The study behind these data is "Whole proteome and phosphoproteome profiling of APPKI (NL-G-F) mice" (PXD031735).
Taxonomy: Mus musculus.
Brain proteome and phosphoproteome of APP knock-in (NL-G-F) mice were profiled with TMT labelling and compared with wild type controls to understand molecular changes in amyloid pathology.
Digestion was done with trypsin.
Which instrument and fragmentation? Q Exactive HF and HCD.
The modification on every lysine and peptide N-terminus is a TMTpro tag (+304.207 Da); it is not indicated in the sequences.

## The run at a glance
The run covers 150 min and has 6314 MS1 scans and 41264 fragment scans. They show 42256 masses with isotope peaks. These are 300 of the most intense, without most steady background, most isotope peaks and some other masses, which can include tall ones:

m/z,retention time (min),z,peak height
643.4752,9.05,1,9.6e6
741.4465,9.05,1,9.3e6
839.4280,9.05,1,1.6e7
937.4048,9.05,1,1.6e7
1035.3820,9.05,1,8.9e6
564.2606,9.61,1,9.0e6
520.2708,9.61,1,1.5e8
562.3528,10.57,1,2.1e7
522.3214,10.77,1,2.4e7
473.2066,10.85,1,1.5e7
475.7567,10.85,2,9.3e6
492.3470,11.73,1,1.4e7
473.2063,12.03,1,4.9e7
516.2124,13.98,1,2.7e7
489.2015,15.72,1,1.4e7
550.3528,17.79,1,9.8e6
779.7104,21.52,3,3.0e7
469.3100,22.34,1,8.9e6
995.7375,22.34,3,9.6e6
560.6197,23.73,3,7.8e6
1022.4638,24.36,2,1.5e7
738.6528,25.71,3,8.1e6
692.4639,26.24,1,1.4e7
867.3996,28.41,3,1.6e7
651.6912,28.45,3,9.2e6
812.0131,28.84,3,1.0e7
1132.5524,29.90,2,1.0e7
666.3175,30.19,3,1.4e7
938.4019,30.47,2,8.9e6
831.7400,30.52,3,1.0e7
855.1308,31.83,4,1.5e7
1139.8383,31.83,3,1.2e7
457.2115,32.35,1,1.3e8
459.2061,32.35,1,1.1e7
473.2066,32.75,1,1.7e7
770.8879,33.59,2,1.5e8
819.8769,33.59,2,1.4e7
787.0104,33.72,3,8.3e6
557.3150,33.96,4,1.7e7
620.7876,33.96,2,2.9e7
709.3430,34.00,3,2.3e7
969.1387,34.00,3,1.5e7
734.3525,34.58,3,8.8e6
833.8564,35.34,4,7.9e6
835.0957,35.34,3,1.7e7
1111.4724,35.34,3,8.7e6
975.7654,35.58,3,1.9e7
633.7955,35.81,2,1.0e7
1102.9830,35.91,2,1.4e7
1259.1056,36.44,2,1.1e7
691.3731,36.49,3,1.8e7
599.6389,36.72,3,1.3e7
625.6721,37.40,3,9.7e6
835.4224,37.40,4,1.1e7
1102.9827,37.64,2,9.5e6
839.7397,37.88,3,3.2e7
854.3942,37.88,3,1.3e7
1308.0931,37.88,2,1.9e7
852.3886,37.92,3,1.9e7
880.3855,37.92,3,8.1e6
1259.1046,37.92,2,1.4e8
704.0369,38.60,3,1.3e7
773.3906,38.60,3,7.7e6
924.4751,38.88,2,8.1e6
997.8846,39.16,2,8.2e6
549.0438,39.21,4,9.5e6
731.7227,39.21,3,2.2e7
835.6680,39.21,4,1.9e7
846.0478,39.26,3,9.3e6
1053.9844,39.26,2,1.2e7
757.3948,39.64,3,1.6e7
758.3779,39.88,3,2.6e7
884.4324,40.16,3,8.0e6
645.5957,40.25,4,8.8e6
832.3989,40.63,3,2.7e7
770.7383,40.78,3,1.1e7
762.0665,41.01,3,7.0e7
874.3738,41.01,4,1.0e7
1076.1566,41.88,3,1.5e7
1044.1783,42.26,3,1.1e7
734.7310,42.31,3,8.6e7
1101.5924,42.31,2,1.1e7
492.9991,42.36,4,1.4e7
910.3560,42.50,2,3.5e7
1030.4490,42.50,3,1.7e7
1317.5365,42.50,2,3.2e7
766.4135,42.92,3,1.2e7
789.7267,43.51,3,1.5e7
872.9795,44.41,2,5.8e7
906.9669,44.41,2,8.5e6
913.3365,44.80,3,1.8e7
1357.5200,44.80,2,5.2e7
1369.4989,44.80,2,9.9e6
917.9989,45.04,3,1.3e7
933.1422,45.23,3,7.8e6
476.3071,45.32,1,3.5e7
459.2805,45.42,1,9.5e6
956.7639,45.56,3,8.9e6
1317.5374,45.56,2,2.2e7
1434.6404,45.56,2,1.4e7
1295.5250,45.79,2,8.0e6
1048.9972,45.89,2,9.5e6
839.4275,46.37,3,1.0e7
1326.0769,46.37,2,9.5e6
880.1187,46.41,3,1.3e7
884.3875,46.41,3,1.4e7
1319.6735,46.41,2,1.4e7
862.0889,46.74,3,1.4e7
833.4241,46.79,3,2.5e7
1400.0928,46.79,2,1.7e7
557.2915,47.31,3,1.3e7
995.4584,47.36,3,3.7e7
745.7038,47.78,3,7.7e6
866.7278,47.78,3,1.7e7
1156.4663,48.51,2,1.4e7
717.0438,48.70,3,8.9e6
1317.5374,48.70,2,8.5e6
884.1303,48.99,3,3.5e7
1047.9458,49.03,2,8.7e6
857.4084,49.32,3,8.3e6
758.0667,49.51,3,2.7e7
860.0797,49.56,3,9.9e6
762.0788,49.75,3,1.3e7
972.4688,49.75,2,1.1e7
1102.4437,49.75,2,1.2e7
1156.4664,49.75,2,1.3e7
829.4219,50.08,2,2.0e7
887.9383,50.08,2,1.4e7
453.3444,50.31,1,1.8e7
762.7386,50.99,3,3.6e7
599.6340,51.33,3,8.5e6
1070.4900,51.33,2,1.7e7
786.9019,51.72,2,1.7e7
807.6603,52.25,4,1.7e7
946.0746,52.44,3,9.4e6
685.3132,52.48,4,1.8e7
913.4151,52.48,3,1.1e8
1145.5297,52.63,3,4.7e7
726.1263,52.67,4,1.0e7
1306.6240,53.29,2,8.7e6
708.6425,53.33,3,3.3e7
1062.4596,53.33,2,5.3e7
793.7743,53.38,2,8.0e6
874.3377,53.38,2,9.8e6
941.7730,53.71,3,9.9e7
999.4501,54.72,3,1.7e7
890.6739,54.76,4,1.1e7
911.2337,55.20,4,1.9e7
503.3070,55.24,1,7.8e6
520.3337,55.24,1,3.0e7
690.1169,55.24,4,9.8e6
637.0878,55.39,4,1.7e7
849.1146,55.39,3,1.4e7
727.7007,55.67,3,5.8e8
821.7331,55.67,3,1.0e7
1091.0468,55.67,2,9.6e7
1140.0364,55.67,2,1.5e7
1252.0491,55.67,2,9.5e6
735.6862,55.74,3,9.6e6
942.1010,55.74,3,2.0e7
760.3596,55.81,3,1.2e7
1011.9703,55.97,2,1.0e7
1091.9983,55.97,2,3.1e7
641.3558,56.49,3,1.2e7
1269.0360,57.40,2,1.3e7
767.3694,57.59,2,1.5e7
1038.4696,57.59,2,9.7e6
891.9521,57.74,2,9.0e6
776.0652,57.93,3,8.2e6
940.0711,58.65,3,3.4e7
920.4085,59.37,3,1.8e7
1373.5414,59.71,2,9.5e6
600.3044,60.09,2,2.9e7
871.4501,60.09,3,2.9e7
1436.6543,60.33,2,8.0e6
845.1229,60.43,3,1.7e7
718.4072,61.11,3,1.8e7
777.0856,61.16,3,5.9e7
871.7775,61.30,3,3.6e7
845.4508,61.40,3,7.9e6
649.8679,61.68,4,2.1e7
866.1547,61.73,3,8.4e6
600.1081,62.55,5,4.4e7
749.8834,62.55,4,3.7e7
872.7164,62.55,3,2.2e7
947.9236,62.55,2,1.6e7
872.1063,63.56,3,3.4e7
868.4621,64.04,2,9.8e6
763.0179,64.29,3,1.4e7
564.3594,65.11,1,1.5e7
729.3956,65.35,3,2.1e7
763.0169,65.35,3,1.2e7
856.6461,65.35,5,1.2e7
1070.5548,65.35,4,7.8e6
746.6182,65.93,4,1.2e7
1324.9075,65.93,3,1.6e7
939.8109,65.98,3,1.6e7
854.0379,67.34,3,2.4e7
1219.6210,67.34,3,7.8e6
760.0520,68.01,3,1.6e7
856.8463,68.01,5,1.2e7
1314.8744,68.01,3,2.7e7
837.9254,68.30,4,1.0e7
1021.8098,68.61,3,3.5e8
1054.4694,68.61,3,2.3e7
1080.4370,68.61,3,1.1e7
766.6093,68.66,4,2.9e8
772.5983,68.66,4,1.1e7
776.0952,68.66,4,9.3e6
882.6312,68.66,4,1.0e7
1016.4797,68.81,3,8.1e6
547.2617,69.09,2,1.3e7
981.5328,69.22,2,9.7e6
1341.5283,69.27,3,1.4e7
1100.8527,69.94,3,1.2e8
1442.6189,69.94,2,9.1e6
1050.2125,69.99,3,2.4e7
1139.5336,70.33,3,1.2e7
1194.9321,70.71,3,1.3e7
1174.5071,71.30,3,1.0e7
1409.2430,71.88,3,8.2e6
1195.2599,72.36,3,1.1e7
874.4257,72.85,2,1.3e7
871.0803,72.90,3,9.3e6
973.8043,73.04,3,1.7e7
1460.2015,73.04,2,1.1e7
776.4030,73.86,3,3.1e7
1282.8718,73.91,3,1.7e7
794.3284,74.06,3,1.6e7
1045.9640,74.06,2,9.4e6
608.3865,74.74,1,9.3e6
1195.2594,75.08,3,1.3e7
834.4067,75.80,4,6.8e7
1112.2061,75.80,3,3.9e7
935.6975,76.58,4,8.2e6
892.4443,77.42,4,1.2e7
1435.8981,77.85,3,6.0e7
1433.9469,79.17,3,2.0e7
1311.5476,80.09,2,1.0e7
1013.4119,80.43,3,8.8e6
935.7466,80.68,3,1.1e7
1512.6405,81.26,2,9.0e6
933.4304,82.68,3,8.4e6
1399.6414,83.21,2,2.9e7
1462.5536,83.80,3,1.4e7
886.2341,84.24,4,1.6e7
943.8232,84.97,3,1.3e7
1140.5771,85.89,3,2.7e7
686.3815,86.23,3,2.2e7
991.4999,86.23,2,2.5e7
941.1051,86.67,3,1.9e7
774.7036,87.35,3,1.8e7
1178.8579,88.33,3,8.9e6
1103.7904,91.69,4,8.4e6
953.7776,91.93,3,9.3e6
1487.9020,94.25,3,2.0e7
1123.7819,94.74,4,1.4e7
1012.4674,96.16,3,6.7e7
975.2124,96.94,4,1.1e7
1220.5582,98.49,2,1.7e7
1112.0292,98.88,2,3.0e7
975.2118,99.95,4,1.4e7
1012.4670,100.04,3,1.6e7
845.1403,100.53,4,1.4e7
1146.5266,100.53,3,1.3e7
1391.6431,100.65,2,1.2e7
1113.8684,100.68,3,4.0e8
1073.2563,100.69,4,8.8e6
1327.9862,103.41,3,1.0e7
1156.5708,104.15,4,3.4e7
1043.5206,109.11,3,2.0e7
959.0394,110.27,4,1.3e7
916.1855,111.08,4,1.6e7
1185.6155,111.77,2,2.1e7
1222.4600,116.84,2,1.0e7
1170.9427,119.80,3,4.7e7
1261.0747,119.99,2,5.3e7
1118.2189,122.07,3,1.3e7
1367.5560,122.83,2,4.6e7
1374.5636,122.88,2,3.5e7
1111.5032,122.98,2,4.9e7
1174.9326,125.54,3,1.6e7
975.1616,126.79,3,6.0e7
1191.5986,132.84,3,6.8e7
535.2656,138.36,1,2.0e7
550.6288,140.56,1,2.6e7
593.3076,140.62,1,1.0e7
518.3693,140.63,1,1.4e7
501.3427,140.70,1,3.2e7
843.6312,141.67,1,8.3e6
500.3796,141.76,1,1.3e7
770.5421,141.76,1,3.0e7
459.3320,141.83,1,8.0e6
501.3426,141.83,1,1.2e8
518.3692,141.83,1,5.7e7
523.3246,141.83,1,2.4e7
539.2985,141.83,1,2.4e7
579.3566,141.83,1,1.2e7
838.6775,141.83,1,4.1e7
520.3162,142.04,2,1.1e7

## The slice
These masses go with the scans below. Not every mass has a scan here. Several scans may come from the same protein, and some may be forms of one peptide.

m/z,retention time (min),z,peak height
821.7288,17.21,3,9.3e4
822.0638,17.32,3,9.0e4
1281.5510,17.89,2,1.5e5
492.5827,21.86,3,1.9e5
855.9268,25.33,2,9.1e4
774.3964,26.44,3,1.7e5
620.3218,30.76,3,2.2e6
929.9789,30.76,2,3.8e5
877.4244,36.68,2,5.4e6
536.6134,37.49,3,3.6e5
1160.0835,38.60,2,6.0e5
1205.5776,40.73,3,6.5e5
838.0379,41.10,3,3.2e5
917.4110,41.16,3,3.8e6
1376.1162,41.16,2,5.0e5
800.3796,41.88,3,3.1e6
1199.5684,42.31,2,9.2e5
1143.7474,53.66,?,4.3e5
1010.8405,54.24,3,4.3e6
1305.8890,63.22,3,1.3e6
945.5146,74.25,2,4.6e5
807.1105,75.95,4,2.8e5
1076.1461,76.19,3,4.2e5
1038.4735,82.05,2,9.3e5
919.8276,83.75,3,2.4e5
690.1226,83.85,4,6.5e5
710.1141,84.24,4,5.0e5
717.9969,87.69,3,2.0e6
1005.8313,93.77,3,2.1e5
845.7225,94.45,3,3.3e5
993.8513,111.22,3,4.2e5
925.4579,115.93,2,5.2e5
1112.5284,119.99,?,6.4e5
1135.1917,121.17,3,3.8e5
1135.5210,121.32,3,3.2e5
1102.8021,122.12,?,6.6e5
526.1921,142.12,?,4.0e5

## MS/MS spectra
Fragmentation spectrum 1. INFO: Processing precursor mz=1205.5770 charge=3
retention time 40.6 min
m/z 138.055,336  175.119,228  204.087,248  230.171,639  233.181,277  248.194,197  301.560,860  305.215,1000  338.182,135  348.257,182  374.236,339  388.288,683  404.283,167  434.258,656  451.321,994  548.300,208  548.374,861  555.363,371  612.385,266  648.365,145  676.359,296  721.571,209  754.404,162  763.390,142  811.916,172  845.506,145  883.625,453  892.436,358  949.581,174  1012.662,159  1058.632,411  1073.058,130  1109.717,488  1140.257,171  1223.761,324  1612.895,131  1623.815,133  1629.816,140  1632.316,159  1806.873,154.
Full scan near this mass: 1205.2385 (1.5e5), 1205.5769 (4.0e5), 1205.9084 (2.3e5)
Candidate: ENQSEGKGS(ph)DSDS(ph)EGDNPEKK at M+1
Certainty: 0.50
Runners-up: ENQSEGKGS(ph)DS(ph)DSEGDNPEKK at M+1 - 0.45
Source protein: Vacuolar protein sorting-associated protein 4A (Vps4a, Q8VEJ9)
Explained peaks (best match): y1 +K (451.321) | y2 +K (883.625) | y3 +E (1012.662) | y4 +P (1109.717) | y4++ (555.363) | y5 +N (1223.761) | y5++ (612.385) | y10 (1806.873) | b1 +E (434.258) | b2 +N (548.300) | b3 +Q (676.359) | b4 +S (763.390) | b5 +E (892.436) | b9-H3PO4++ (754.404) | b10-H3PO4++ (811.916) | a3 (648.365) | intact tag (305.215)

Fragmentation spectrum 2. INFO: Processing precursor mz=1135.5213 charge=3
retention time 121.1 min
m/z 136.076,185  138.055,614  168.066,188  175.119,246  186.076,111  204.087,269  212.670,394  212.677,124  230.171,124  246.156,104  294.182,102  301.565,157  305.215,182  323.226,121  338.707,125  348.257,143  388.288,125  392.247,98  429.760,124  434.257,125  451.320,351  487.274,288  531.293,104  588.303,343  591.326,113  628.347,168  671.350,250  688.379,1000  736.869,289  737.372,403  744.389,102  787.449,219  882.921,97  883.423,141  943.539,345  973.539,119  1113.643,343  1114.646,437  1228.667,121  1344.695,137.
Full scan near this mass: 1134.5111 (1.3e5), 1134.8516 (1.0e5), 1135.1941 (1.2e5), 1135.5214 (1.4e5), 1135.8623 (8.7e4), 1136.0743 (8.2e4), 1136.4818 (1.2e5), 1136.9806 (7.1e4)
Candidate: SQRIS(ph)DSDISDY(ph)EVDDGIGVVPPVGYR at M+2
Certainty: 0.45
Runners-up: SQRIS(ph)DSDIS(ph)DYEVDDGIGVVPPVGYR at M+2 - 0.40
Source protein: Regulating synaptic membrane exocytosis 1 (Rims1, F6VBV0)
Explained peaks (best match): y1 +R (175.119) | y5 (591.326) | y6 +P (688.379) | y7 +V (787.449) | y9 +GV (943.539) | y11 +GI (1113.643) | y12 +D (1228.667) | b1 +S (392.247) | b3++ +QR (338.707) | y6-NH3 (671.350) | b5-H3PO4++ (429.760) | b6-H3PO4 (973.539) | b6-H3PO4++ (487.274) | b8-H3PO4++ (588.303) | int(VPP) (294.182) | Imm-Y (136.076) | intact tag (305.215) | y11 isotope (1114.646)

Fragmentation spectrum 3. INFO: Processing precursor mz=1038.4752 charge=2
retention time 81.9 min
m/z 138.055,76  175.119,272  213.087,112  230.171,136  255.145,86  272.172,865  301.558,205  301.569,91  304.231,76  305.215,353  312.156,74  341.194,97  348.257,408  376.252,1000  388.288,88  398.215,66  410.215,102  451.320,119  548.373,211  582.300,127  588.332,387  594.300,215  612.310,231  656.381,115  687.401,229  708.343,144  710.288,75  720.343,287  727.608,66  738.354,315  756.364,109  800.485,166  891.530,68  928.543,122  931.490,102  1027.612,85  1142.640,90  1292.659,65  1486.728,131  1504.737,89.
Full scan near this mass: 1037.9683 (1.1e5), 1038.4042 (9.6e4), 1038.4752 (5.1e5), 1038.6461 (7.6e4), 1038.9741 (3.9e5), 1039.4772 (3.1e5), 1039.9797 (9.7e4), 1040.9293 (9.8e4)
Candidate: APDVLQVDGS(ph)PSSS(ph)PR
Certainty: 0.95
Source protein: Cut-like homeobox 1 (Cux1, H3BLJ7)
Explained peaks: y1 +R (175.119) | y2 +P (272.172) | y6 (710.288) | b1 +A (376.252) | b3 +PD (588.332) | b4 +V (687.401) | b5 +L (800.485) | b6 +Q (928.543) | b7 +V (1027.612) | b8 +D (1142.640) | y2-NH3 (255.145) | y3-H3PO4 (341.194) | y6-H3PO4 (612.310) | a1 (348.257) | int(PD) (213.087) | int(PDV) (312.156) | intact tag (305.215)

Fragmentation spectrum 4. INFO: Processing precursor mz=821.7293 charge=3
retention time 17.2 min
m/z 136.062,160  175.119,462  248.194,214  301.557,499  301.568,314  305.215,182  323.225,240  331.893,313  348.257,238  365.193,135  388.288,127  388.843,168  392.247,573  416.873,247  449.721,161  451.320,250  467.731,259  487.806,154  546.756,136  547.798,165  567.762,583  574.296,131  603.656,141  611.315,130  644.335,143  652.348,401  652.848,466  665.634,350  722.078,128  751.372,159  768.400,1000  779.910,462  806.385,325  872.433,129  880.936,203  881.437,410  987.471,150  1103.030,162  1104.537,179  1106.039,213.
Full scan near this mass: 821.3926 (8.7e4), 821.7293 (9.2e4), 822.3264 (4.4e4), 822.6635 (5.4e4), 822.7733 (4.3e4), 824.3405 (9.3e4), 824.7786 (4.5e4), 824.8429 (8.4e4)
Candidate: SPDSDS(ph)VSPGPQRPPPSSQR at M+1
Certainty: 0.60
Runners-up: SPDSDSVS(ph)PGPQRPPPSSQR at M+1 - 0.30
Source protein: Zinc finger RNA binding protein 2 (Zfr2, E9Q5M4)
Explained peaks (best match): y1 +R (175.119) | y5 (574.296) | y7 +PP (768.400) | y12++ (652.348) | b1 +S (392.247) | b5 (806.385) | y7-NH3 (751.372) | y15-H3PO4++ (779.910) | y17-H3PO4++ (880.936) | intact tag (305.215) | y12++ isotope (652.848) | y17-H3PO4++ isotope (881.437)

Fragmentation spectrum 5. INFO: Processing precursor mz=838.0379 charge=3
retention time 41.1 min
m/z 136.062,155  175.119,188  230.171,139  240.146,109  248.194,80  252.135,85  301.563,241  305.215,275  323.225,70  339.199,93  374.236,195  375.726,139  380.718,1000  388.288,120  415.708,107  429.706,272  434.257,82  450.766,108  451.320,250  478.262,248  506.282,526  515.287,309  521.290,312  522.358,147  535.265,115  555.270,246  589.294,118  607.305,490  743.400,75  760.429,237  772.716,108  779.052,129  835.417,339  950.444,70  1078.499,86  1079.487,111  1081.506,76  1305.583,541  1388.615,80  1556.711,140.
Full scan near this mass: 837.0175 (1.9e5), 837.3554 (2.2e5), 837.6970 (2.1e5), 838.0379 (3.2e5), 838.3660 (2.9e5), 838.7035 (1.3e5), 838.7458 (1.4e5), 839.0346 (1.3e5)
Candidate: TDRT(ph)PAT(ph)PEEDLDETTTR
Certainty: 0.90
Source protein: Janus kinase and microtubule-interacting protein 1 (Jakmip1, Q8BVL9)
Explained peaks: y1 +R (175.119) | y4 +TTT (478.262) | y5 +E (607.305) | y7 +LD (835.417) | y8 +D (950.444) | y9 +E (1079.487) | y11 +PE (1305.583) | b2 +TD (521.290) | b3++ +R (339.199) | b4++ +T(ph) (429.706) | y5-H2O (589.294) | y12-H3PO4 (1388.615) | y14-H3PO4 (1556.711) | b4-H3PO4 (760.429) | b4-H3PO4++ (380.718) | b7-H3PO4++ (555.270) | intact tag (305.215)

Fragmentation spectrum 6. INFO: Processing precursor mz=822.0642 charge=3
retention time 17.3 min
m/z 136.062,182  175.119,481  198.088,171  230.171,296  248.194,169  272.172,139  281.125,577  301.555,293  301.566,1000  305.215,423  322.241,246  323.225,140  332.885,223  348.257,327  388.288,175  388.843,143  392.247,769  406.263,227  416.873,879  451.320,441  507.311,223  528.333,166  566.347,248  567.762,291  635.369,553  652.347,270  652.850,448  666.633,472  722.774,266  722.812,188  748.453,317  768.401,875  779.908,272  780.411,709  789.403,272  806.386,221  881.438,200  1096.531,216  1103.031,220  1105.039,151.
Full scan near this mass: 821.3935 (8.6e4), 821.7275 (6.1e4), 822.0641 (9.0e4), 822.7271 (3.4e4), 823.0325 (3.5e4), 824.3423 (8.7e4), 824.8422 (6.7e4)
Candidate: SPDSDS(ph)VSPGPQRPPPSSQR at M+2
Certainty: 0.65
Runners-up: SPDSDSVS(ph)PGPQRPPPSSQR at M+2 - 0.20
Source protein: Zinc finger RNA binding protein 2 (Zfr2, E9Q5M4), if the peptide is right
Explained peaks (best match): y1 +R (175.119) | y7 (768.401) | y12++ (652.347) | b1 +S (392.247) | b5 (806.386) | y15-H3PO4++ (779.908) | intact tag (305.215) | y12++ isotope (652.850) | y15-H3PO4++ isotope (780.411)

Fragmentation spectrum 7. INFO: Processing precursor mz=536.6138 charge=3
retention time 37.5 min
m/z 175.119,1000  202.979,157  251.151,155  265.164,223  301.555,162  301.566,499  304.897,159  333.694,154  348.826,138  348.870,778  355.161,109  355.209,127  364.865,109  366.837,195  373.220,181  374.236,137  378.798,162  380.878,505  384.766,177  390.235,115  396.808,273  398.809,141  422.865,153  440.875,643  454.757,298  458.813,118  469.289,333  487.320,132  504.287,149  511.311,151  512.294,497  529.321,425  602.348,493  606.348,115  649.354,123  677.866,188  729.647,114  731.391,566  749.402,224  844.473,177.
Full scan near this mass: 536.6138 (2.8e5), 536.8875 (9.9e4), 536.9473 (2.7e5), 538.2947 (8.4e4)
Candidate: S(ph)LDEIHPTRR
Certainty: 0.99
Source protein: Regulating synaptic membrane exocytosis 1 (Rims1, F6VBV0)
Explained peaks: y1 +R (175.119) | y4 +PTR (529.321) | y4++ (265.164) | y5++ +H (333.694) | y6++ +I (390.235) | y7++ +E (454.757) | y4-H2O (511.311) | y4-NH3 (512.294) | y5-NH3 (649.354) | b2-H3PO4 (487.320) | b3-H3PO4 (602.348) | b4-H3PO4 (731.391) | b5-H3PO4 (844.473) | int(IH) (251.151) | int(PTR) (355.209)

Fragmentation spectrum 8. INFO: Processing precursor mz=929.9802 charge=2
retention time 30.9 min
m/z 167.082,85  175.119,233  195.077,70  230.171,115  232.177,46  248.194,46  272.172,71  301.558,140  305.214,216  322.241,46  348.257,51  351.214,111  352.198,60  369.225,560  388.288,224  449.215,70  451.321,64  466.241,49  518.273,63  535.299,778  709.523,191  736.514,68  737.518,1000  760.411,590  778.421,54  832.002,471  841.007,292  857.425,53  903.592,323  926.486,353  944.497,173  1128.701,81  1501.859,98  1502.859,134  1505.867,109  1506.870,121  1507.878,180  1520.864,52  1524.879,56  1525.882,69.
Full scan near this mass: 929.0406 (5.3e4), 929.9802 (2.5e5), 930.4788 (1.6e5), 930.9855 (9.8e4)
Candidate: KPS(ph)PQPS(ph)PPR
Certainty: 0.99
Source protein: Cyclin-K (Ccnk, O88874)
Explained peaks: y1 +R (175.119) | y2 +P (272.172) | y3 +P (369.225) | b1 +K (737.518) | y3-H2O (351.214) | y3-NH3 (352.198) | y5-H3PO4 (535.299) | y7-H3PO4 (760.411) | b3-H3PO4 (903.592) | b5-H3PO4 (1128.701) | a1 (709.523) | intact tag (305.214)

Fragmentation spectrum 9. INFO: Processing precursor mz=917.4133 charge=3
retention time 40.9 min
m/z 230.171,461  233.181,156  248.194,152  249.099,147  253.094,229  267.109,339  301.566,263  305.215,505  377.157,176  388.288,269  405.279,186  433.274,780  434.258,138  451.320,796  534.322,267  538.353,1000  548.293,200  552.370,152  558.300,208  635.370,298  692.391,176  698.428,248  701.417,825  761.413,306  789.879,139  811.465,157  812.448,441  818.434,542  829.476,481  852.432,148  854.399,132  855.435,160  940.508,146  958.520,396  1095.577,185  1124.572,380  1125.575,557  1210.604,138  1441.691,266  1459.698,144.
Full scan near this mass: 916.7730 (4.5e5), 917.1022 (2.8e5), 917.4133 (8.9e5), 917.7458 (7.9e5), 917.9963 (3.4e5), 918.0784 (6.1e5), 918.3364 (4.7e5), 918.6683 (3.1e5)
Candidate: QTTGS(ph)GSS(ph)QELDHEQYSK
Certainty: 0.45
Runners-up: QTTGS(ph)GS(ph)SQELDHEQYSK - 0.30; QTTGSGS(ph)S(ph)QELDHEQYSK - 0.20
Source protein: Regulating synaptic membrane exocytosis 1 (Rims1, F6VBV0)
Explained peaks (best match): y1 +K (451.320) | y2 +S (538.353) | y3 +Y (701.417) | y4 +Q (829.476) | y5 +E (958.520) | y6 +H (1095.577) | y6++ (548.293) | y7 +D (1210.604) | b1 +Q (433.274) | b2 +T (534.322) | b3 +T (635.370) | b4 +G (692.391) | y4-H2O (811.465) | y4-NH3 (812.448) | y5-H2O (940.508) | b5-H3PO4 (761.413) | b6-H3PO4 (818.434) | a1 (405.279) | int(HE-H2O) (249.099) | int(DH) (253.094) | int(HE) (267.109) | intact tag (305.215)

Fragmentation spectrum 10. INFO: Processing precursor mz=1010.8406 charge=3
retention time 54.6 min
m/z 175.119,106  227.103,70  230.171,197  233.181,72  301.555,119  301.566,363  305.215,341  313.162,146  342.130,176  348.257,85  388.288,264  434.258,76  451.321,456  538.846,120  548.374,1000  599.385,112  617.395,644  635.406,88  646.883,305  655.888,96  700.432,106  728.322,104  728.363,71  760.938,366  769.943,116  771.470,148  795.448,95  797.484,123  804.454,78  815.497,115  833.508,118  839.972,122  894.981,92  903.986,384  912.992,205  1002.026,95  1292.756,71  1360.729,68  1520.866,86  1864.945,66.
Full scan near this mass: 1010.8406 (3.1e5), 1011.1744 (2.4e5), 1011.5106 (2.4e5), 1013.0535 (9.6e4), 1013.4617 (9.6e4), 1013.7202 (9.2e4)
Candidate: RKNS(ph)TDLDSAPEDPT(ph)SPK
Certainty: 0.60
Runners-up: RKNS(ph)TDLDSAPEDPTS(ph)PK - 0.35
Source protein: Protein capicua homolog (Cic, Q924A2)
Explained peaks (best match): y1 +K (451.321) | y2 +P (548.374) | y3 +S (635.406) | b12++ (1002.026) | y3-H2O (617.395) | y5-H3PO4 (815.497) | b4-H3PO4++ (538.846) | b6-H3PO4 (1292.756) | b6-H3PO4++ (646.883) | b8-H3PO4 (1520.866) | b8-H3PO4++ (760.938) | b9-H3PO4++ (804.454) | b10-H3PO4++ (839.972) | int(PE) (227.103) | int(PED) (342.130) | intact tag (305.215)

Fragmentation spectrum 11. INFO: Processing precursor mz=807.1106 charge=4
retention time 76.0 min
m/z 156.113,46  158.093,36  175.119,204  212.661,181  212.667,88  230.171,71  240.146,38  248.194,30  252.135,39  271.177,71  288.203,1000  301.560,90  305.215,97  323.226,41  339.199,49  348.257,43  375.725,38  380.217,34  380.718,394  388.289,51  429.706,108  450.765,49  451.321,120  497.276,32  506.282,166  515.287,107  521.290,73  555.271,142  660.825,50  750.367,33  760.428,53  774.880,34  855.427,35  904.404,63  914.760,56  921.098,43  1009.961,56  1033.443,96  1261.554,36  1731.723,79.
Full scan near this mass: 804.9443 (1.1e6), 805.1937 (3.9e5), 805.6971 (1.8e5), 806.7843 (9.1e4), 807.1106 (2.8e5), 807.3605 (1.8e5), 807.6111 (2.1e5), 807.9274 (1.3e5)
Compared with scan 5, this peptide measures about 713.32 Da heavier. The peaks in common include that scan's b2, b3++, b4++ and y1.
Candidate: TDRT(ph)PAT(ph)PEEDLDETTTREEADLR
Certainty: 0.90
Source protein: Janus kinase and microtubule-interacting protein 1 (Jakmip1, Q8BVL9)
Explained peaks: y1 +R (175.119) | y2 +L (288.203) | y11++ (660.825) | y13++ +LD (774.880) | y14+++ +D (555.271) | y17++ +PEE (1009.961) | b2 +TD (521.290) | b3++ +R (339.199) | b4++ +T(ph) (429.706) | y1-NH3 (158.093) | y2-NH3 (271.177) | b4-H3PO4 (760.428) | b4-H3PO4++ (380.718) | b13-H3PO4++ (904.404) | intact tag (305.215)

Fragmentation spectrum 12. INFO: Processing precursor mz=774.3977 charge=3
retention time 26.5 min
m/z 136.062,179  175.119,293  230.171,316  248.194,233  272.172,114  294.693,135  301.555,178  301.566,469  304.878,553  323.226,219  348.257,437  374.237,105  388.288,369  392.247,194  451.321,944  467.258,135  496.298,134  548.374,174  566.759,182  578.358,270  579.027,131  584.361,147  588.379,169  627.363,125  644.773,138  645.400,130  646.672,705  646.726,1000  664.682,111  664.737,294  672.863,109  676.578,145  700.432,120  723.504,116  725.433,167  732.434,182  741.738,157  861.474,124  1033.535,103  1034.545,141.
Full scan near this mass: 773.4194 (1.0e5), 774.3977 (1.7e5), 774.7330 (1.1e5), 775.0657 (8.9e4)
Candidate: SRS(ph)TSQLSQTESGHK
Certainty: 0.45
Runners-up: SRSTS(ph)QLSQTESGHK - 0.25; SRST(ph)SQLSQTESGHK - 0.15; S(ph)RSTSQLSQTESGHK - 0.10
Source protein: Regulating synaptic membrane exocytosis 1 (Rims1, F6VBV0)
Explained peaks (best match): y1 +K (451.321) | y2 +H (588.379) | y2++ (294.693) | y3 +G (645.400) | y4 +S (732.434) | y5 +E (861.474) | b1 +S (392.247) | b6-H3PO4++ (467.258) | parent-H3PO4+++ (741.738)

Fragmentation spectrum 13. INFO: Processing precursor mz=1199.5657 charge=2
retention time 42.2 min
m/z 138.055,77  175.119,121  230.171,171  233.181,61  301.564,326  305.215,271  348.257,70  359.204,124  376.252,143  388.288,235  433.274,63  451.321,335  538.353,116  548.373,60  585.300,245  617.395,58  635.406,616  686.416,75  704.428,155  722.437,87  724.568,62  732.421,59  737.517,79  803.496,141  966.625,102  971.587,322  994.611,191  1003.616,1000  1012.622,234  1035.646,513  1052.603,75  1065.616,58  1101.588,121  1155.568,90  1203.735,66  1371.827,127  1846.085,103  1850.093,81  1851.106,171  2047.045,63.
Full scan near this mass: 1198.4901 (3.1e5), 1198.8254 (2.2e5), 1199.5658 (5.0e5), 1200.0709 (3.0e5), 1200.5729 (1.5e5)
Candidate: KGS(ph)S(ph)DELQAEPEPSR
Certainty: 0.90
Source protein: Discs large MAGUK scaffold protein 1 (Dlg1, D3Z3B8)
Explained peaks: y1 +R (175.119) | y3 +PS (359.204) | y5 +PE (585.300) | y10 (1155.568) | b1 +K (737.517) | intact tag (305.215)

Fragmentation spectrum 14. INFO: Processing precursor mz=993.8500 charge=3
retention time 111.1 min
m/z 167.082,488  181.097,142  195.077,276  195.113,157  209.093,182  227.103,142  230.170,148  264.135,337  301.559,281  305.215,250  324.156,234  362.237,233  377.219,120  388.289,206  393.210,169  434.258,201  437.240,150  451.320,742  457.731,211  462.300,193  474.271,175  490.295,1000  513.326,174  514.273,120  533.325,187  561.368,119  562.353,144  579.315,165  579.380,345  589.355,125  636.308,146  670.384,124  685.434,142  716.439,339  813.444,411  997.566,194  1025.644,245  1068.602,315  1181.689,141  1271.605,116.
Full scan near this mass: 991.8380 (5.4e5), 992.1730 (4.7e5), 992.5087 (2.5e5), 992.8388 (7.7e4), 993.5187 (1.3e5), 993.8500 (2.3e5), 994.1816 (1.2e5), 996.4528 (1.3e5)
Candidate: GQPPELAALPT(ph)PEST(ph)PVLHQK at M+1
Certainty: 0.50
Runners-up: GQPPELAALPTPES(ph)T(ph)PVLHQK at M+1 - 0.30; GQPPELAALPT(ph)PES(ph)TPVLHQK at M+1 - 0.15
Source protein: Semaphorin-6D (Sema6d, Q76KF0)
Explained peaks (best match): y1 +K (451.320) | y2 +Q (579.380) | y3 +H (716.439) | y6 +PVL (1025.644) | y6++ (513.326) | b1 +G (362.237) | b2 +Q (490.295) | b5 +PPE (813.444) | b7 +LA (997.566) | b8 +A (1068.602) | b9 +L (1181.689) | y2-H2O (561.368) | y2-NH3 (562.353) | a2 (462.300) | int(PP) (195.113) | int(PE-H2O) (209.093) | int(PE) (227.103) | int(PPE) (324.156) | int(PPEL) (437.240) | int(PPELAA) (579.315) | intact tag (305.215)

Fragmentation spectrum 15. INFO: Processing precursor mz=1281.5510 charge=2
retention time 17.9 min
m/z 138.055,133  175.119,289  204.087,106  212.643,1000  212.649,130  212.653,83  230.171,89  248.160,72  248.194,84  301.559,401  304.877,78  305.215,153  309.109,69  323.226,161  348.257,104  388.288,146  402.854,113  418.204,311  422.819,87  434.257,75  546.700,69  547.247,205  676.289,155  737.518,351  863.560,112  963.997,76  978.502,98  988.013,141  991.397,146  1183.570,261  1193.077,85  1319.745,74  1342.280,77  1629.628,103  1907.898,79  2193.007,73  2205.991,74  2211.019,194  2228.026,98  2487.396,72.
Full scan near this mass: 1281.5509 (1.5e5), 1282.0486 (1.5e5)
Candidate: KGS(ph)GS(ph)EQEGEEEEGGER
Certainty: 0.90
Source protein: RNA polymerase-associated protein CTR9 homolog (Ctr9, Q62018)
Explained peaks: y1 +R (175.119) | y4 +GGE (418.204) | y5 +E (547.247) | y6 +E (676.289) | y9 +GEE (991.397) | b1 +K (737.518) | b3-H3PO4 (863.560) | intact tag (305.215)

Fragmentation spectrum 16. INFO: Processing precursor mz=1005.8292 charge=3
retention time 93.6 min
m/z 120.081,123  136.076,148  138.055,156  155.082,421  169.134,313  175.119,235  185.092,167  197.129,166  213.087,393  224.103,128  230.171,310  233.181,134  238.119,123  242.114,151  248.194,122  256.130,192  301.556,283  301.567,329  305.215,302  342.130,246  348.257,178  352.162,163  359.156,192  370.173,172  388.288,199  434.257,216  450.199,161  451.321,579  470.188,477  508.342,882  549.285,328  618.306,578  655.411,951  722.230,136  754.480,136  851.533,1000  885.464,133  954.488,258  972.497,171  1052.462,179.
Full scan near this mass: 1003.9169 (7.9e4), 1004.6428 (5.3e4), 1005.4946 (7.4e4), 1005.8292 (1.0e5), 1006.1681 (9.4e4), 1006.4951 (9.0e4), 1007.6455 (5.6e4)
Candidate: EDS(ph)PLGSPGSQPGTPDEQPVFGK at M+1
Certainty: 0.90
Source protein: Ermin (Ermn, Q5EBJ4)
Explained peaks: y1 +K (451.321) | y2 +G (508.342) | y3 +F (655.411) | y4 +V (754.480) | y5 +P (851.533) | b1 +E (434.257) | b2 +D (549.285) | b3-H3PO4 (618.306) | b6-H3PO4 (885.464) | b7-H3PO4 (972.497) | b7-H2O (1052.462) | int(PG) (155.082) | int(PV-CO) (169.134) | int(SP) (185.092) | int(PV) (197.129) | int(PD) (213.087) | int(GSP-H2O) (224.103) | int(PGT-H2O) (238.119) | int(GSP) (242.114) | int(PGT) (256.130) | int(PDE) (342.130) | int(PGSQ) (370.173) | int(PDEQ) (470.188) | Imm-F (120.081) | intact tag (305.215)

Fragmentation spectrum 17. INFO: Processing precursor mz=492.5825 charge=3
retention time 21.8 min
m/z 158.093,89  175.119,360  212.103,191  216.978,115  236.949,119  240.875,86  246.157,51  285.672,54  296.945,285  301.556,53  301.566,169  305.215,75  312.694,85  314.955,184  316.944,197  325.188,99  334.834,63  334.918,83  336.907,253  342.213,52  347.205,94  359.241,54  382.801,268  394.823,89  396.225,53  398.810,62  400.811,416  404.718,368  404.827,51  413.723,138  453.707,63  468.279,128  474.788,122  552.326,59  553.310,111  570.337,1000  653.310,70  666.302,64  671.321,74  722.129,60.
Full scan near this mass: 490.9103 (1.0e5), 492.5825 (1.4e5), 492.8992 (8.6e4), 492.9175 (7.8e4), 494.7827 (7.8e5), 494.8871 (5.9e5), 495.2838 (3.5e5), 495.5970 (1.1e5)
Candidate: YRS(ph)DPNLAR
Certainty: 0.99
Source protein: Regulating synaptic membrane exocytosis 1 (Rims1, F6VBV0) (or a close relative)
Explained peaks: y1 +R (175.119) | y2 +A (246.157) | y3 +L (359.241) | y5 +PN (570.337) | y5++ (285.672) | b1 +Y (468.279) | b2++ +R (312.694) | b4++ +S(ph)D (453.707) | y1-NH3 (158.093) | y3-NH3 (342.213) | y5-NH3 (553.310) | b3-H3PO4++ (347.205) | b4-H3PO4++ (404.718) | int(PN) (212.103) | int(PNL) (325.188) | int(PNLA) (396.225) | intact tag (305.215)

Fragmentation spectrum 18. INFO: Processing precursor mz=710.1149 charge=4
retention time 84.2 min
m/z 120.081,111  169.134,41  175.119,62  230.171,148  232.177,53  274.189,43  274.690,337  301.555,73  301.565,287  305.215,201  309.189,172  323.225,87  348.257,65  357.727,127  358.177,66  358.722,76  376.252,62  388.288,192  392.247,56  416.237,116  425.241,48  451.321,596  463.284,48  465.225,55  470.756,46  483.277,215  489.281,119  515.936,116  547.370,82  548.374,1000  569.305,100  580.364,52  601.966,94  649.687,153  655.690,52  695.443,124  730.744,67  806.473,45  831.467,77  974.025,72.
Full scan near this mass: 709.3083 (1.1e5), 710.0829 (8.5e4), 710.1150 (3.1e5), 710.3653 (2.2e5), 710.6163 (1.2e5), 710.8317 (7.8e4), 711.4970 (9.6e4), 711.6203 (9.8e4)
Candidate: SRS(ph)VDKS(ph)DEELQFPK
Certainty: 0.95
Source protein: Protein spire homolog 1 (Spire1, Q52KF3)
Explained peaks: y1 +K (451.321) | y2 +P (548.374) | y2++ (274.690) | y3 +F (695.443) | b1 +S (392.247) | b3++ +RS(ph) (358.177) | b5++ +VD (465.225) | y4-NH3 (806.473) | b3-H3PO4++ (309.189) | b4-H3PO4++ (358.722) | b5-H3PO4 (831.467) | b5-H3PO4++ (416.237) | Imm-F (120.081) | intact tag (305.215)

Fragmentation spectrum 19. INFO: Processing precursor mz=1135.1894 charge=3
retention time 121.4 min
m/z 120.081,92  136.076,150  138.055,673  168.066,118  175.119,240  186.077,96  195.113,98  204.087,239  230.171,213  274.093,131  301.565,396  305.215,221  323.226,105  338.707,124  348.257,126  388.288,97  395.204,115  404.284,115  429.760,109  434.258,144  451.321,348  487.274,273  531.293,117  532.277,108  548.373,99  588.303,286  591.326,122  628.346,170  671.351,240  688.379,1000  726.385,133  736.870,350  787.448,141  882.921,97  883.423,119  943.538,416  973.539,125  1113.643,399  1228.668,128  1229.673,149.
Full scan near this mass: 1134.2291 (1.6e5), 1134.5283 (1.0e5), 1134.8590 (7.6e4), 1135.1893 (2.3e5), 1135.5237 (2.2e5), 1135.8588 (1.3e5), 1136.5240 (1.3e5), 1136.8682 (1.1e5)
Candidate: SQRIS(ph)DSDIS(ph)DYEVDDGIGVVPPVGYR at M+1
Certainty: 0.40
Runners-up: SQRIS(ph)DSDISDY(ph)EVDDGIGVVPPVGYR at M+1 - 0.35; S(ph)QRISDSDIS(ph)DYEVDDGIGVVPPVGYR at M+1 - 0.05
Source protein: Regulating synaptic membrane exocytosis 1 (Rims1, F6VBV0)
Explained peaks (best match): y1 +R (175.119) | y3 +GY (395.204) | y5 +PV (591.326) | y6 +P (688.379) | y7 +V (787.448) | y9 +GV (943.538) | y11 +GI (1113.643) | y12 +D (1228.668) | b3++ +SQR (338.707) | y6-NH3 (671.351) | b5-H3PO4++ (429.760) | b6-H3PO4 (973.539) | b6-H3PO4++ (487.274) | b8-H3PO4++ (588.303) | int(PP) (195.113) | Imm-Y (136.076) | intact tag (305.215) | y12 isotope (1229.673)

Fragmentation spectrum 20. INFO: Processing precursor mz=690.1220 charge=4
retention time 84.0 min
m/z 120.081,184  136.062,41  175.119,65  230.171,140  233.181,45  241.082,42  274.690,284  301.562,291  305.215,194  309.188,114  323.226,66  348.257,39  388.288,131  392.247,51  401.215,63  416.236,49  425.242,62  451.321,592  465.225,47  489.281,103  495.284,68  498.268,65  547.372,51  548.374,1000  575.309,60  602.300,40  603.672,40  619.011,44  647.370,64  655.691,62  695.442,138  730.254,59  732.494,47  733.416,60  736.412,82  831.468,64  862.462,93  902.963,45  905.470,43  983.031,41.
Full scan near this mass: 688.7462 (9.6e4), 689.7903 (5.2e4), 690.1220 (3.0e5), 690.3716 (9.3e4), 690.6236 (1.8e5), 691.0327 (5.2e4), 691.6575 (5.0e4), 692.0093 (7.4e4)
Against scan 18, this peptide measures about 79.97 Da lighter. The peaks in common include that scan's b1, b5++, y1, y2, y2++ and y3.
Candidate: SRS(ph)VDKSDEELQFPK
Certainty: 0.95
Source protein: Protein spire homolog 1 (Spire1, Q52KF3)
Explained peaks: y1 +K (451.321) | y2 +P (548.374) | y2++ (274.690) | y3 +F (695.442) | b1 +S (392.247) | b5++ (465.225) | b3-H3PO4++ (309.188) | b5-H3PO4 (831.468) | b5-H3PO4++ (416.236) | b8-H3PO4++ (733.416) | b10-H3PO4++ (862.462) | b12-H3PO4++ (983.031) | Imm-F (120.081) | intact tag (305.215)

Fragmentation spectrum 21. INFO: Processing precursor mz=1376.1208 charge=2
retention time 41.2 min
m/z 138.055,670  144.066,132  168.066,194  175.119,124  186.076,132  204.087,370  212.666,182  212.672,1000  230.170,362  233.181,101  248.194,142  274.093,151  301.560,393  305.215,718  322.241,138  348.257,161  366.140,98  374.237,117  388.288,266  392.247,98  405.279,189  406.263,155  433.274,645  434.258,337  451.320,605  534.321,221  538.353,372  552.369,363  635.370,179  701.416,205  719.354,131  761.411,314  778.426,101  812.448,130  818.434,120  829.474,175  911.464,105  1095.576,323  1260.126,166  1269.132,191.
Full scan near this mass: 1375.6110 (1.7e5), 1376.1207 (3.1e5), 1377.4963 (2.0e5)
Candidate: QTTGSGS(ph)S(ph)QELDHEQYSK at M+1
Certainty: 0.30
Runners-up: QTTGS(ph)GSS(ph)QELDHEQYSK at M+1 - 0.30; QTTGS(ph)GS(ph)SQELDHEQYSK at M+1 - 0.25
Source protein: Regulating synaptic membrane exocytosis 1 (Rims1, F6VBV0)
Explained peaks (best match): y1 +K (451.320) | y2 +S (538.353) | y3 +Y (701.416) | y4 +Q (829.474) | y6 +HE (1095.576) | b1 +Q (433.274) | b2 +T (534.321) | b3 +T (635.370) | y4-NH3 (812.448) | b5-H2O (761.411) | b6-H2O (818.434) | a1 (405.279) | intact tag (305.215)

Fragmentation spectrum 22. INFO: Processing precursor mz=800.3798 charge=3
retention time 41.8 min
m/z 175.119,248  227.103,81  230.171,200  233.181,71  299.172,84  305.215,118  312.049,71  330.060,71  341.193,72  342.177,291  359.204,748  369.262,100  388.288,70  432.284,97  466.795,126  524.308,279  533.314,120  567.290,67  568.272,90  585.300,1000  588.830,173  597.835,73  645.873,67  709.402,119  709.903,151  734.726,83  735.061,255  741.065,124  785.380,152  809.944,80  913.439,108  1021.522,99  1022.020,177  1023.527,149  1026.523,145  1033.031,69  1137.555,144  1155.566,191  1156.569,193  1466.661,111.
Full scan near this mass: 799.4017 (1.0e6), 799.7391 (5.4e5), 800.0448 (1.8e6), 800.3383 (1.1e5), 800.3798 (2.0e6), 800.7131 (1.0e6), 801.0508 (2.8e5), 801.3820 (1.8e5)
Candidate: KGS(ph)S(ph)DELQAEPEPSR at M+1
Certainty: 0.99
Source protein: Discs large MAGUK scaffold protein 1 (Dlg1, D3Z3B8)
Explained peaks: y1 +R (175.119) | y3 +PS (359.204) | y5 +PE (585.300) | y7 +AE (785.380) | y8 +Q (913.439) | y9 +L (1026.523) | y10 +E (1155.566) | b1++ +K (369.262) | y3-H2O (341.193) | y3-NH3 (342.177) | y5-H2O (567.290) | y5-NH3 (568.272) | y10-H2O (1137.555) | b3-H3PO4++ (432.284) | int(EP) (227.103) | intact tag (305.215) | y10 isotope (1156.569)

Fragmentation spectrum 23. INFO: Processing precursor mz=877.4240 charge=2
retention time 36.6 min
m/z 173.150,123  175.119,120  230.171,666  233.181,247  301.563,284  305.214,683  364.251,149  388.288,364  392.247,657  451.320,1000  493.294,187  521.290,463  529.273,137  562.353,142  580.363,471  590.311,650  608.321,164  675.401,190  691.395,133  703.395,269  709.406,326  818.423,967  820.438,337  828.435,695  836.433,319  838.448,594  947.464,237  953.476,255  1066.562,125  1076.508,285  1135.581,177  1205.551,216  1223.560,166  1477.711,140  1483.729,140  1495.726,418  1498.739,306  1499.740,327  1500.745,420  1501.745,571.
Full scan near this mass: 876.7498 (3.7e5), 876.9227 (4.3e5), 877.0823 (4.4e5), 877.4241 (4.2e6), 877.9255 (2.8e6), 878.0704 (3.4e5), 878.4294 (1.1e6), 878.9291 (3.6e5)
Candidate: SES(ph)LDEEEK
Certainty: 0.99
Source protein: cAMP-regulated phosphoprotein 21 (Arpp21, Q9DCB4)
Explained peaks: y1 +K (451.320) | y2 +E (580.363) | y3 +E (709.406) | y4 +E (838.448) | y5 +D (953.476) | y6 +L (1066.562) | b1 +S (392.247) | b2 +E (521.290) | y2-H2O (562.353) | y3-H2O (691.395) | y4-H2O (820.438) | y7-H3PO4 (1135.581) | b3-H3PO4 (590.311) | b4-H3PO4 (703.395) | b5-H3PO4 (818.423) | b6-H3PO4 (947.464) | b7-H3PO4 (1076.508) | b8-H3PO4 (1205.551) | a1 (364.251) | a2 (493.294) | parent-H3PO4++ (828.435) | intact tag (305.214)

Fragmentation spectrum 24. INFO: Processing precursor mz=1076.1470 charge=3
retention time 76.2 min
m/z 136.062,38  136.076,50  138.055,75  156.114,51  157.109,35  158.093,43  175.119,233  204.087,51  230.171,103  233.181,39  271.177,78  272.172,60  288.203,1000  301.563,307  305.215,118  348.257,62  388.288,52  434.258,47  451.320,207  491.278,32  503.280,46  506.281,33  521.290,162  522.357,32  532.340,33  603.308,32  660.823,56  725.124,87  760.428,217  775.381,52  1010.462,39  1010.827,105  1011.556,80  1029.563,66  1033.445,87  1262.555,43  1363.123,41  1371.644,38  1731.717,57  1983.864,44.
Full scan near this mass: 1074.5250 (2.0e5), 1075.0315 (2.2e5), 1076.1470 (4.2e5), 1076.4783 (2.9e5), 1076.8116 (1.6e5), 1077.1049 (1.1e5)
Candidate: TDRT(ph)PAT(ph)PEEDLDETTTREEADLR at M+1
Certainty: 0.30
Runners-up: TDRT(ph)PATPEEDLDETTT(ph)REEADLR at M+1 - 0.15; TDRT(ph)PATPEEDLDETT(ph)TREEADLR at M+1 - 0.15; TDRT(ph)PATPEEDLDET(ph)TTREEADLR at M+1 - 0.15
Source protein: Janus kinase and microtubule-interacting protein 1 (Jakmip1, Q8BVL9), if the peptide is right
Explained peaks (best match): y1 +R (175.119) | y2 +L (288.203) | y5 +EAD (603.308) | y11++ (660.823) | b2 +TD (521.290) | y1-H2O (157.109) | y1-NH3 (158.093) | y2-NH3 (271.177) | b2-H2O (503.280) | b4-H3PO4 (760.428) | b21-H3PO4++ (1363.123) | intact tag (305.215)

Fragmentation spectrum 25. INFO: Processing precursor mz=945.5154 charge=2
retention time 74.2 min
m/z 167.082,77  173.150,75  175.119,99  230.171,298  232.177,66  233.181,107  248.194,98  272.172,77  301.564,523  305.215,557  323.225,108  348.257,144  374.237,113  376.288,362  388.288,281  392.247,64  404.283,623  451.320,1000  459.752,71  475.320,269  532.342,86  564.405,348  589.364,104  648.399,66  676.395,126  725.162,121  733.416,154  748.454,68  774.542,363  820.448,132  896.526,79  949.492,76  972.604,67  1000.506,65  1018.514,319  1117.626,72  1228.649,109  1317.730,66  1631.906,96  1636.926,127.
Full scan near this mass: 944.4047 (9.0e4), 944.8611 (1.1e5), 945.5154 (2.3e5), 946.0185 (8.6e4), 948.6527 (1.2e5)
Candidate: VAGGSGSES(ph)PLLK
Certainty: 0.99
Source protein: Phosphatidylserine synthase 2 (Ptdss2, Q9Z1X2)
Explained peaks: y1 +K (451.320) | y2 +L (564.405) | y4 +PL (774.542) | b1 +V (404.283) | b2 +A (475.320) | b3 +G (532.342) | b4 +G (589.364) | b5 +S (676.395) | b6 +G (733.416) | b7 +S (820.448) | b8 +E (949.492) | y6-H3PO4 (972.604) | y11-H3PO4 (1317.730) | b9-H3PO4 (1018.514) | b11-H3PO4 (1228.649) | a1 (376.288) | a5 (648.399) | parent-H3PO4++ (896.526) | intact tag (305.215)

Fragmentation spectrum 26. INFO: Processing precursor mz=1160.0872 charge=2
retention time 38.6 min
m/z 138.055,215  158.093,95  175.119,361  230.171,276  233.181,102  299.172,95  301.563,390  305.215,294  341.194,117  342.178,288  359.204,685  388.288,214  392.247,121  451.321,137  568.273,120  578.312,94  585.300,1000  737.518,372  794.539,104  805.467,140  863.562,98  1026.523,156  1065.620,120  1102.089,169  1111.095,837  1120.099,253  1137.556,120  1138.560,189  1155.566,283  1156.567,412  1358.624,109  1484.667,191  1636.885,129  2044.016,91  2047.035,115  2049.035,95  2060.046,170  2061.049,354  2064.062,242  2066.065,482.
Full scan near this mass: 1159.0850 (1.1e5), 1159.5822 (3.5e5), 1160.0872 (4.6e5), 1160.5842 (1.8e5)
Candidate: KGS(ph)SDELQAEPEPSR at M+1
Certainty: 0.65
Runners-up: KGSS(ph)DELQAEPEPSR at M+1 - 0.35
Source protein: Discs large MAGUK scaffold protein 1 (Dlg1, D3Z3B8)
Explained peaks (best match): y1 +R (175.119) | y3 +PS (359.204) | y5 +PE (585.300) | y9 (1026.523) | y10 +E (1155.566) | b1 +K (737.518) | b2 +G (794.539) | y1-NH3 (158.093) | y3-H2O (341.194) | y3-NH3 (342.178) | y5-NH3 (568.273) | y10-H2O (1137.556) | b3-H3PO4 (863.562) | b5-H3PO4 (1065.620) | intact tag (305.215) | y10-H2O isotope (1138.560) | y10 isotope (1156.567)

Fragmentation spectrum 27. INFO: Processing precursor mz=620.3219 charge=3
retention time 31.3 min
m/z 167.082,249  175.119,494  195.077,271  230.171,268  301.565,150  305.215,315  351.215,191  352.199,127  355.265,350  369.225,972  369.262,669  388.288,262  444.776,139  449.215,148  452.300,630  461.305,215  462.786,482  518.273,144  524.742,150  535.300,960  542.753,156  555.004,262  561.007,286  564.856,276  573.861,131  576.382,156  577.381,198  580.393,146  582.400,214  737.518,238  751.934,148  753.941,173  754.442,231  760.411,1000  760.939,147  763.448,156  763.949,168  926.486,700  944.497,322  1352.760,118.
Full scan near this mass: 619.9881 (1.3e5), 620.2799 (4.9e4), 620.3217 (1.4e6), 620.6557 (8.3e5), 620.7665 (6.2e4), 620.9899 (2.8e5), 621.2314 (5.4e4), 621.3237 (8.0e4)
Same neutral mass as scan 8, at another charge and at about the same time. Recurring here: scan 8's b1, y1 and y3.
Candidate: KPS(ph)PQPS(ph)PPR
Certainty: 0.99
Source protein: Cyclin-K (Ccnk, O88874)
Explained peaks: y1 +R (175.119) | y3 +PP (369.225) | b1 +K (737.518) | b1++ (369.262) | y3-H2O (351.215) | y3-NH3 (352.199) | y5-H3PO4 (535.300) | y7-H3PO4 (760.411) | b3-H3PO4++ (452.300) | b5-H3PO4++ (564.856) | intact tag (305.215)

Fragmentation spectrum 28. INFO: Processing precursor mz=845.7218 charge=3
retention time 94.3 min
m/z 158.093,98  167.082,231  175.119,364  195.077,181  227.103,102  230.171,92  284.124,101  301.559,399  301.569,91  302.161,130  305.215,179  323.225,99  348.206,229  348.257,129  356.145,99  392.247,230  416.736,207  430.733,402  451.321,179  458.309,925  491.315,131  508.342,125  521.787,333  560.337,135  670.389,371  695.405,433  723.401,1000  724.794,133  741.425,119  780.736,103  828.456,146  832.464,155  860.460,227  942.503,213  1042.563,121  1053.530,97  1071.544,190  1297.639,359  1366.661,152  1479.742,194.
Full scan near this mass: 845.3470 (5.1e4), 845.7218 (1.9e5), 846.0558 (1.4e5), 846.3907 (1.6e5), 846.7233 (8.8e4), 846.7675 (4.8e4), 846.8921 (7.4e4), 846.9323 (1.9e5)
Candidate: SVS(ph)YHLS(ph)PEENSAPDALVR
Certainty: 0.99
Source protein: Protein phosphatase 1 regulatory subunit 16A (Ppp1r16a, Q923M0)
Explained peaks: y1 +R (175.119) | y4 +ALV (458.309) | y6 +PD (670.389) | y7 +A (741.425) | y8 +S (828.456) | y9 +N (942.503) | y10 +E (1071.544) | y12 +PE (1297.639) | b1 +S (392.247) | b2 +V (491.315) | y1-NH3 (158.093) | y10-H2O (1053.530) | y14-H3PO4 (1479.742) | b3-H3PO4 (560.337) | b4-H3PO4 (723.401) | b5-H3PO4 (860.460) | b5-H3PO4++ (430.733) | int(PE) (227.103) | int(APD) (284.124) | int(PEE) (356.145) | intact tag (305.215)

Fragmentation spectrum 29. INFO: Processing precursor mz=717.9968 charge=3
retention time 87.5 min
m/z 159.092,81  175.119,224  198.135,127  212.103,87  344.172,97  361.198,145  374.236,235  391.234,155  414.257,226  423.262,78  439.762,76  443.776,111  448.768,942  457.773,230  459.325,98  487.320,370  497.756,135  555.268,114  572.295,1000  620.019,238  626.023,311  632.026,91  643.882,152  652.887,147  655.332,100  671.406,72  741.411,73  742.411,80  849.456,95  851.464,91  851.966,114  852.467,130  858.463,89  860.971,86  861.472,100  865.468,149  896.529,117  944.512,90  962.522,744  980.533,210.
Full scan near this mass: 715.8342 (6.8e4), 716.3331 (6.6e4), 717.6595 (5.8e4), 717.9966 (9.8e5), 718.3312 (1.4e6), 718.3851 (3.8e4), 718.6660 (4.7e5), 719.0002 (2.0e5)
Candidate: S(ph)LPSRS(ph)PPIT(ph)PNWR
Certainty: 0.90
Source protein: Tyrosine-protein phosphatase non-receptor type 3 (Ptpn3, A2ALK8)
Explained peaks: y1 +R (175.119) | y2 +W (361.198) | y4 +PN (572.295) | y2-NH3 (344.172) | y4-NH3 (555.268) | y5-H3PO4 (655.332) | y7-H3PO4 (865.468) | y8-H3PO4 (962.522) | b2-H3PO4 (487.320) | b4-H3PO4 (671.406) | b5-H3PO4++ (414.257) | b6-H3PO4++ (497.756) | int(PN) (212.103) | Imm-W (159.092)

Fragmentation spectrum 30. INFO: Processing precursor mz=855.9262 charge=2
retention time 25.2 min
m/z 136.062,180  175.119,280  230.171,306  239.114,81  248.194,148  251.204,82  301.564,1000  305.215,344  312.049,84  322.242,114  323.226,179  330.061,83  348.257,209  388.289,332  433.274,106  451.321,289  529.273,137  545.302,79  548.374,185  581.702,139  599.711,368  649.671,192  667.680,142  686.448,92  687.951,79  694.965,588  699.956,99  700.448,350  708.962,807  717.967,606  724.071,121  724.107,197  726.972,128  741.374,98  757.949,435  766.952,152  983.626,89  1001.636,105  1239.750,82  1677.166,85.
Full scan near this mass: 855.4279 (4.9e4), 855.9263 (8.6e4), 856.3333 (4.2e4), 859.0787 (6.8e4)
Candidate: none found

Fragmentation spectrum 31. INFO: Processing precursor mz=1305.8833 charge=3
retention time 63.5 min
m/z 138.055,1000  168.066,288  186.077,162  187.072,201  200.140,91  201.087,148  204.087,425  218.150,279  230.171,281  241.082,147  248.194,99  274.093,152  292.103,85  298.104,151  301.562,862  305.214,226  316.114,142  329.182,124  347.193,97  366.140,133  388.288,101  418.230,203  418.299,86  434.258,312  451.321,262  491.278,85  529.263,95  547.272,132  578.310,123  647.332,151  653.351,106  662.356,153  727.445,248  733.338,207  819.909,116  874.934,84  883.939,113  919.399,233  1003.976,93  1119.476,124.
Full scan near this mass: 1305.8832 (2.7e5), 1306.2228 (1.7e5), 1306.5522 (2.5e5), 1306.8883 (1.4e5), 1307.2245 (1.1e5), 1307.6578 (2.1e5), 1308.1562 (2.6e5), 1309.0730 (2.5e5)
Candidate: no peptide assigned

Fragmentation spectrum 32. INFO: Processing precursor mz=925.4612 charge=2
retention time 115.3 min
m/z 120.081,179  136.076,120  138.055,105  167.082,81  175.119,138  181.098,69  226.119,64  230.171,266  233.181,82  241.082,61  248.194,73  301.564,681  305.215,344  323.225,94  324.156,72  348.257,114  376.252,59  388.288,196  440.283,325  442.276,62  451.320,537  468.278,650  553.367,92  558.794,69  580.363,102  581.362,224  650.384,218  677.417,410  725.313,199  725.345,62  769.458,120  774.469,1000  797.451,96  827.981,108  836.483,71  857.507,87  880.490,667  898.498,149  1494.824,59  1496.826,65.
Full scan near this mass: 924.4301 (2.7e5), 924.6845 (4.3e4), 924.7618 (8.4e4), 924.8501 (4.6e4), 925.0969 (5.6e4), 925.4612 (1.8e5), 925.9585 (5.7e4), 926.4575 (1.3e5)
Candidate: YLS(ph)FT(ph)PPEK
Certainty: 0.99
Source protein: Serine/threonine-protein kinase PAK 2 (Pak2, Q8CIN4)
Explained peaks: y1 +K (451.320) | y2 +E (580.363) | y3 +P (677.417) | y4 +P (774.469) | b1 +Y (468.278) | b2 +L (581.362) | y5-H3PO4 (857.507) | b3-H3PO4 (650.384) | b4-H3PO4 (797.451) | a1 (440.283) | a2 (553.367) | int(PPE) (324.156) | Imm-F (120.081) | Imm-Y (136.076) | intact tag (305.215)

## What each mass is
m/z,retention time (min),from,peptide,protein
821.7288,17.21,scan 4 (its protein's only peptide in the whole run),SPDSDS(ph)VSPGPQRPPPSSQR at M+1 (site uncertain),Zfr2 (rests on one peptide)
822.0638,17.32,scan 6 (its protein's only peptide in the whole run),SPDSDS(ph)VSPGPQRPPPSSQR at M+2 (uncertain),"Zfr2, if the peptide is right (rests on one peptide)"
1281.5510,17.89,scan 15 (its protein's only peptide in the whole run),KGS(ph)GS(ph)EQEGEEEEGGER,Ctr9 (rests on one peptide)
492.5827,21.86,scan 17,YRS(ph)DPNLAR,Rims1 (or a close relative)
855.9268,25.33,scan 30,unknown,-
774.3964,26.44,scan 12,SRS(ph)TSQLSQTESGHK (site uncertain),Rims1
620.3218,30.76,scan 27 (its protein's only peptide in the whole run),KPS(ph)PQPS(ph)PPR,Ccnk (rests on one peptide)
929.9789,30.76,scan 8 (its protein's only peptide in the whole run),KPS(ph)PQPS(ph)PPR,Ccnk (rests on one peptide)
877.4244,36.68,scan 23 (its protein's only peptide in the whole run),SES(ph)LDEEEK,Arpp21 (rests on one peptide)
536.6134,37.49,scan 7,S(ph)LDEIHPTRR,Rims1
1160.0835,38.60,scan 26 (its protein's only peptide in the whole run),KGS(ph)SDELQAEPEPSR at M+1 (site uncertain),Dlg1 (rests on one peptide)
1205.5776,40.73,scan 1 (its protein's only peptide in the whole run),ENQSEGKGS(ph)DSDS(ph)EGDNPEKK at M+1 (site uncertain),Vps4a (rests on one peptide)
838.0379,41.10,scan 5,TDRT(ph)PAT(ph)PEEDLDETTTR,Jakmip1
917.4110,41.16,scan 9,QTTGS(ph)GSS(ph)QELDHEQYSK (site uncertain),Rims1
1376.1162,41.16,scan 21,QTTGSGS(ph)S(ph)QELDHEQYSK at M+1 (site uncertain),Rims1
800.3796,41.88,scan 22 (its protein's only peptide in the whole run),KGS(ph)S(ph)DELQAEPEPSR at M+1,Dlg1 (rests on one peptide)
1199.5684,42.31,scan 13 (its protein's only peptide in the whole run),KGS(ph)S(ph)DELQAEPEPSR,Dlg1 (rests on one peptide)
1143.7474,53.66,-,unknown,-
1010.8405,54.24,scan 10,RKNS(ph)TDLDSAPEDPT(ph)SPK (site uncertain),Cic
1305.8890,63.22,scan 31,unknown,-
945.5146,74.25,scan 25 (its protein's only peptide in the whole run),VAGGSGSES(ph)PLLK,Ptdss2 (rests on one peptide)
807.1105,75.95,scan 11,TDRT(ph)PAT(ph)PEEDLDETTTREEADLR,Jakmip1
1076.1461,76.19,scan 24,TDRT(ph)PAT(ph)PEEDLDETTTREEADLR at M+1 (only a guess),"Jakmip1, if the peptide is right"
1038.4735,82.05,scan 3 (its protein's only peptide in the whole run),APDVLQVDGS(ph)PSSS(ph)PR,Cux1 (rests on one peptide)
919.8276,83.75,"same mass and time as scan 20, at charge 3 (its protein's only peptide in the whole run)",SRS(ph)VDKSDEELQFPK,Spire1 (rests on one peptide)
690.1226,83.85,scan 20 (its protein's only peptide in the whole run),SRS(ph)VDKSDEELQFPK,Spire1 (rests on one peptide)
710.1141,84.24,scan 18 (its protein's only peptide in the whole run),SRS(ph)VDKS(ph)DEELQFPK,Spire1 (rests on one peptide)
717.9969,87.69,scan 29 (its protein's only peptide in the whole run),S(ph)LPSRS(ph)PPIT(ph)PNWR,Ptpn3 (rests on one peptide)
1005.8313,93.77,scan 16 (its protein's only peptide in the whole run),EDS(ph)PLGSPGSQPGTPDEQPVFGK at M+1,Ermn (rests on one peptide)
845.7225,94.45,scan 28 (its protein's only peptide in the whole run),SVS(ph)YHLS(ph)PEENSAPDALVR,Ppp1r16a (rests on one peptide)
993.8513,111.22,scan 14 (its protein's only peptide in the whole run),GQPPELAALPT(ph)PEST(ph)PVLHQK at M+1 (site uncertain),Sema6d (rests on one peptide)
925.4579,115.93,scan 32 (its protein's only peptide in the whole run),YLS(ph)FT(ph)PPEK,Pak2 (rests on one peptide)
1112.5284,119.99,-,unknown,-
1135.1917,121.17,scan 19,SQRIS(ph)DSDIS(ph)DYEVDDGIGVVPPVGYR at M+1 (site uncertain),Rims1
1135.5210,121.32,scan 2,SQRIS(ph)DSDISDY(ph)EVDDGIGVVPPVGYR at M+2 (site uncertain),Rims1
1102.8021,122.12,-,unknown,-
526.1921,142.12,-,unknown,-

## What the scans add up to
- Scans 2, 7, 9, 12, 17, 19 and 21: 5 peptides of Regulating synaptic membrane exocytosis 1 (Rims1, F6VBV0). These scans cover residues 377-385, 914-940, 990-999, 1278-1295 and 1420-1434 of its 1666 residues. 1 of the peptides could also come from a close relative.
- Scans 5 and 11: 2 peptides of Janus kinase and microtubule-interacting protein 1 (Jakmip1, Q8BVL9). These scans cover residues 464-487 of its 626 residues. Scan 24 may belong here too.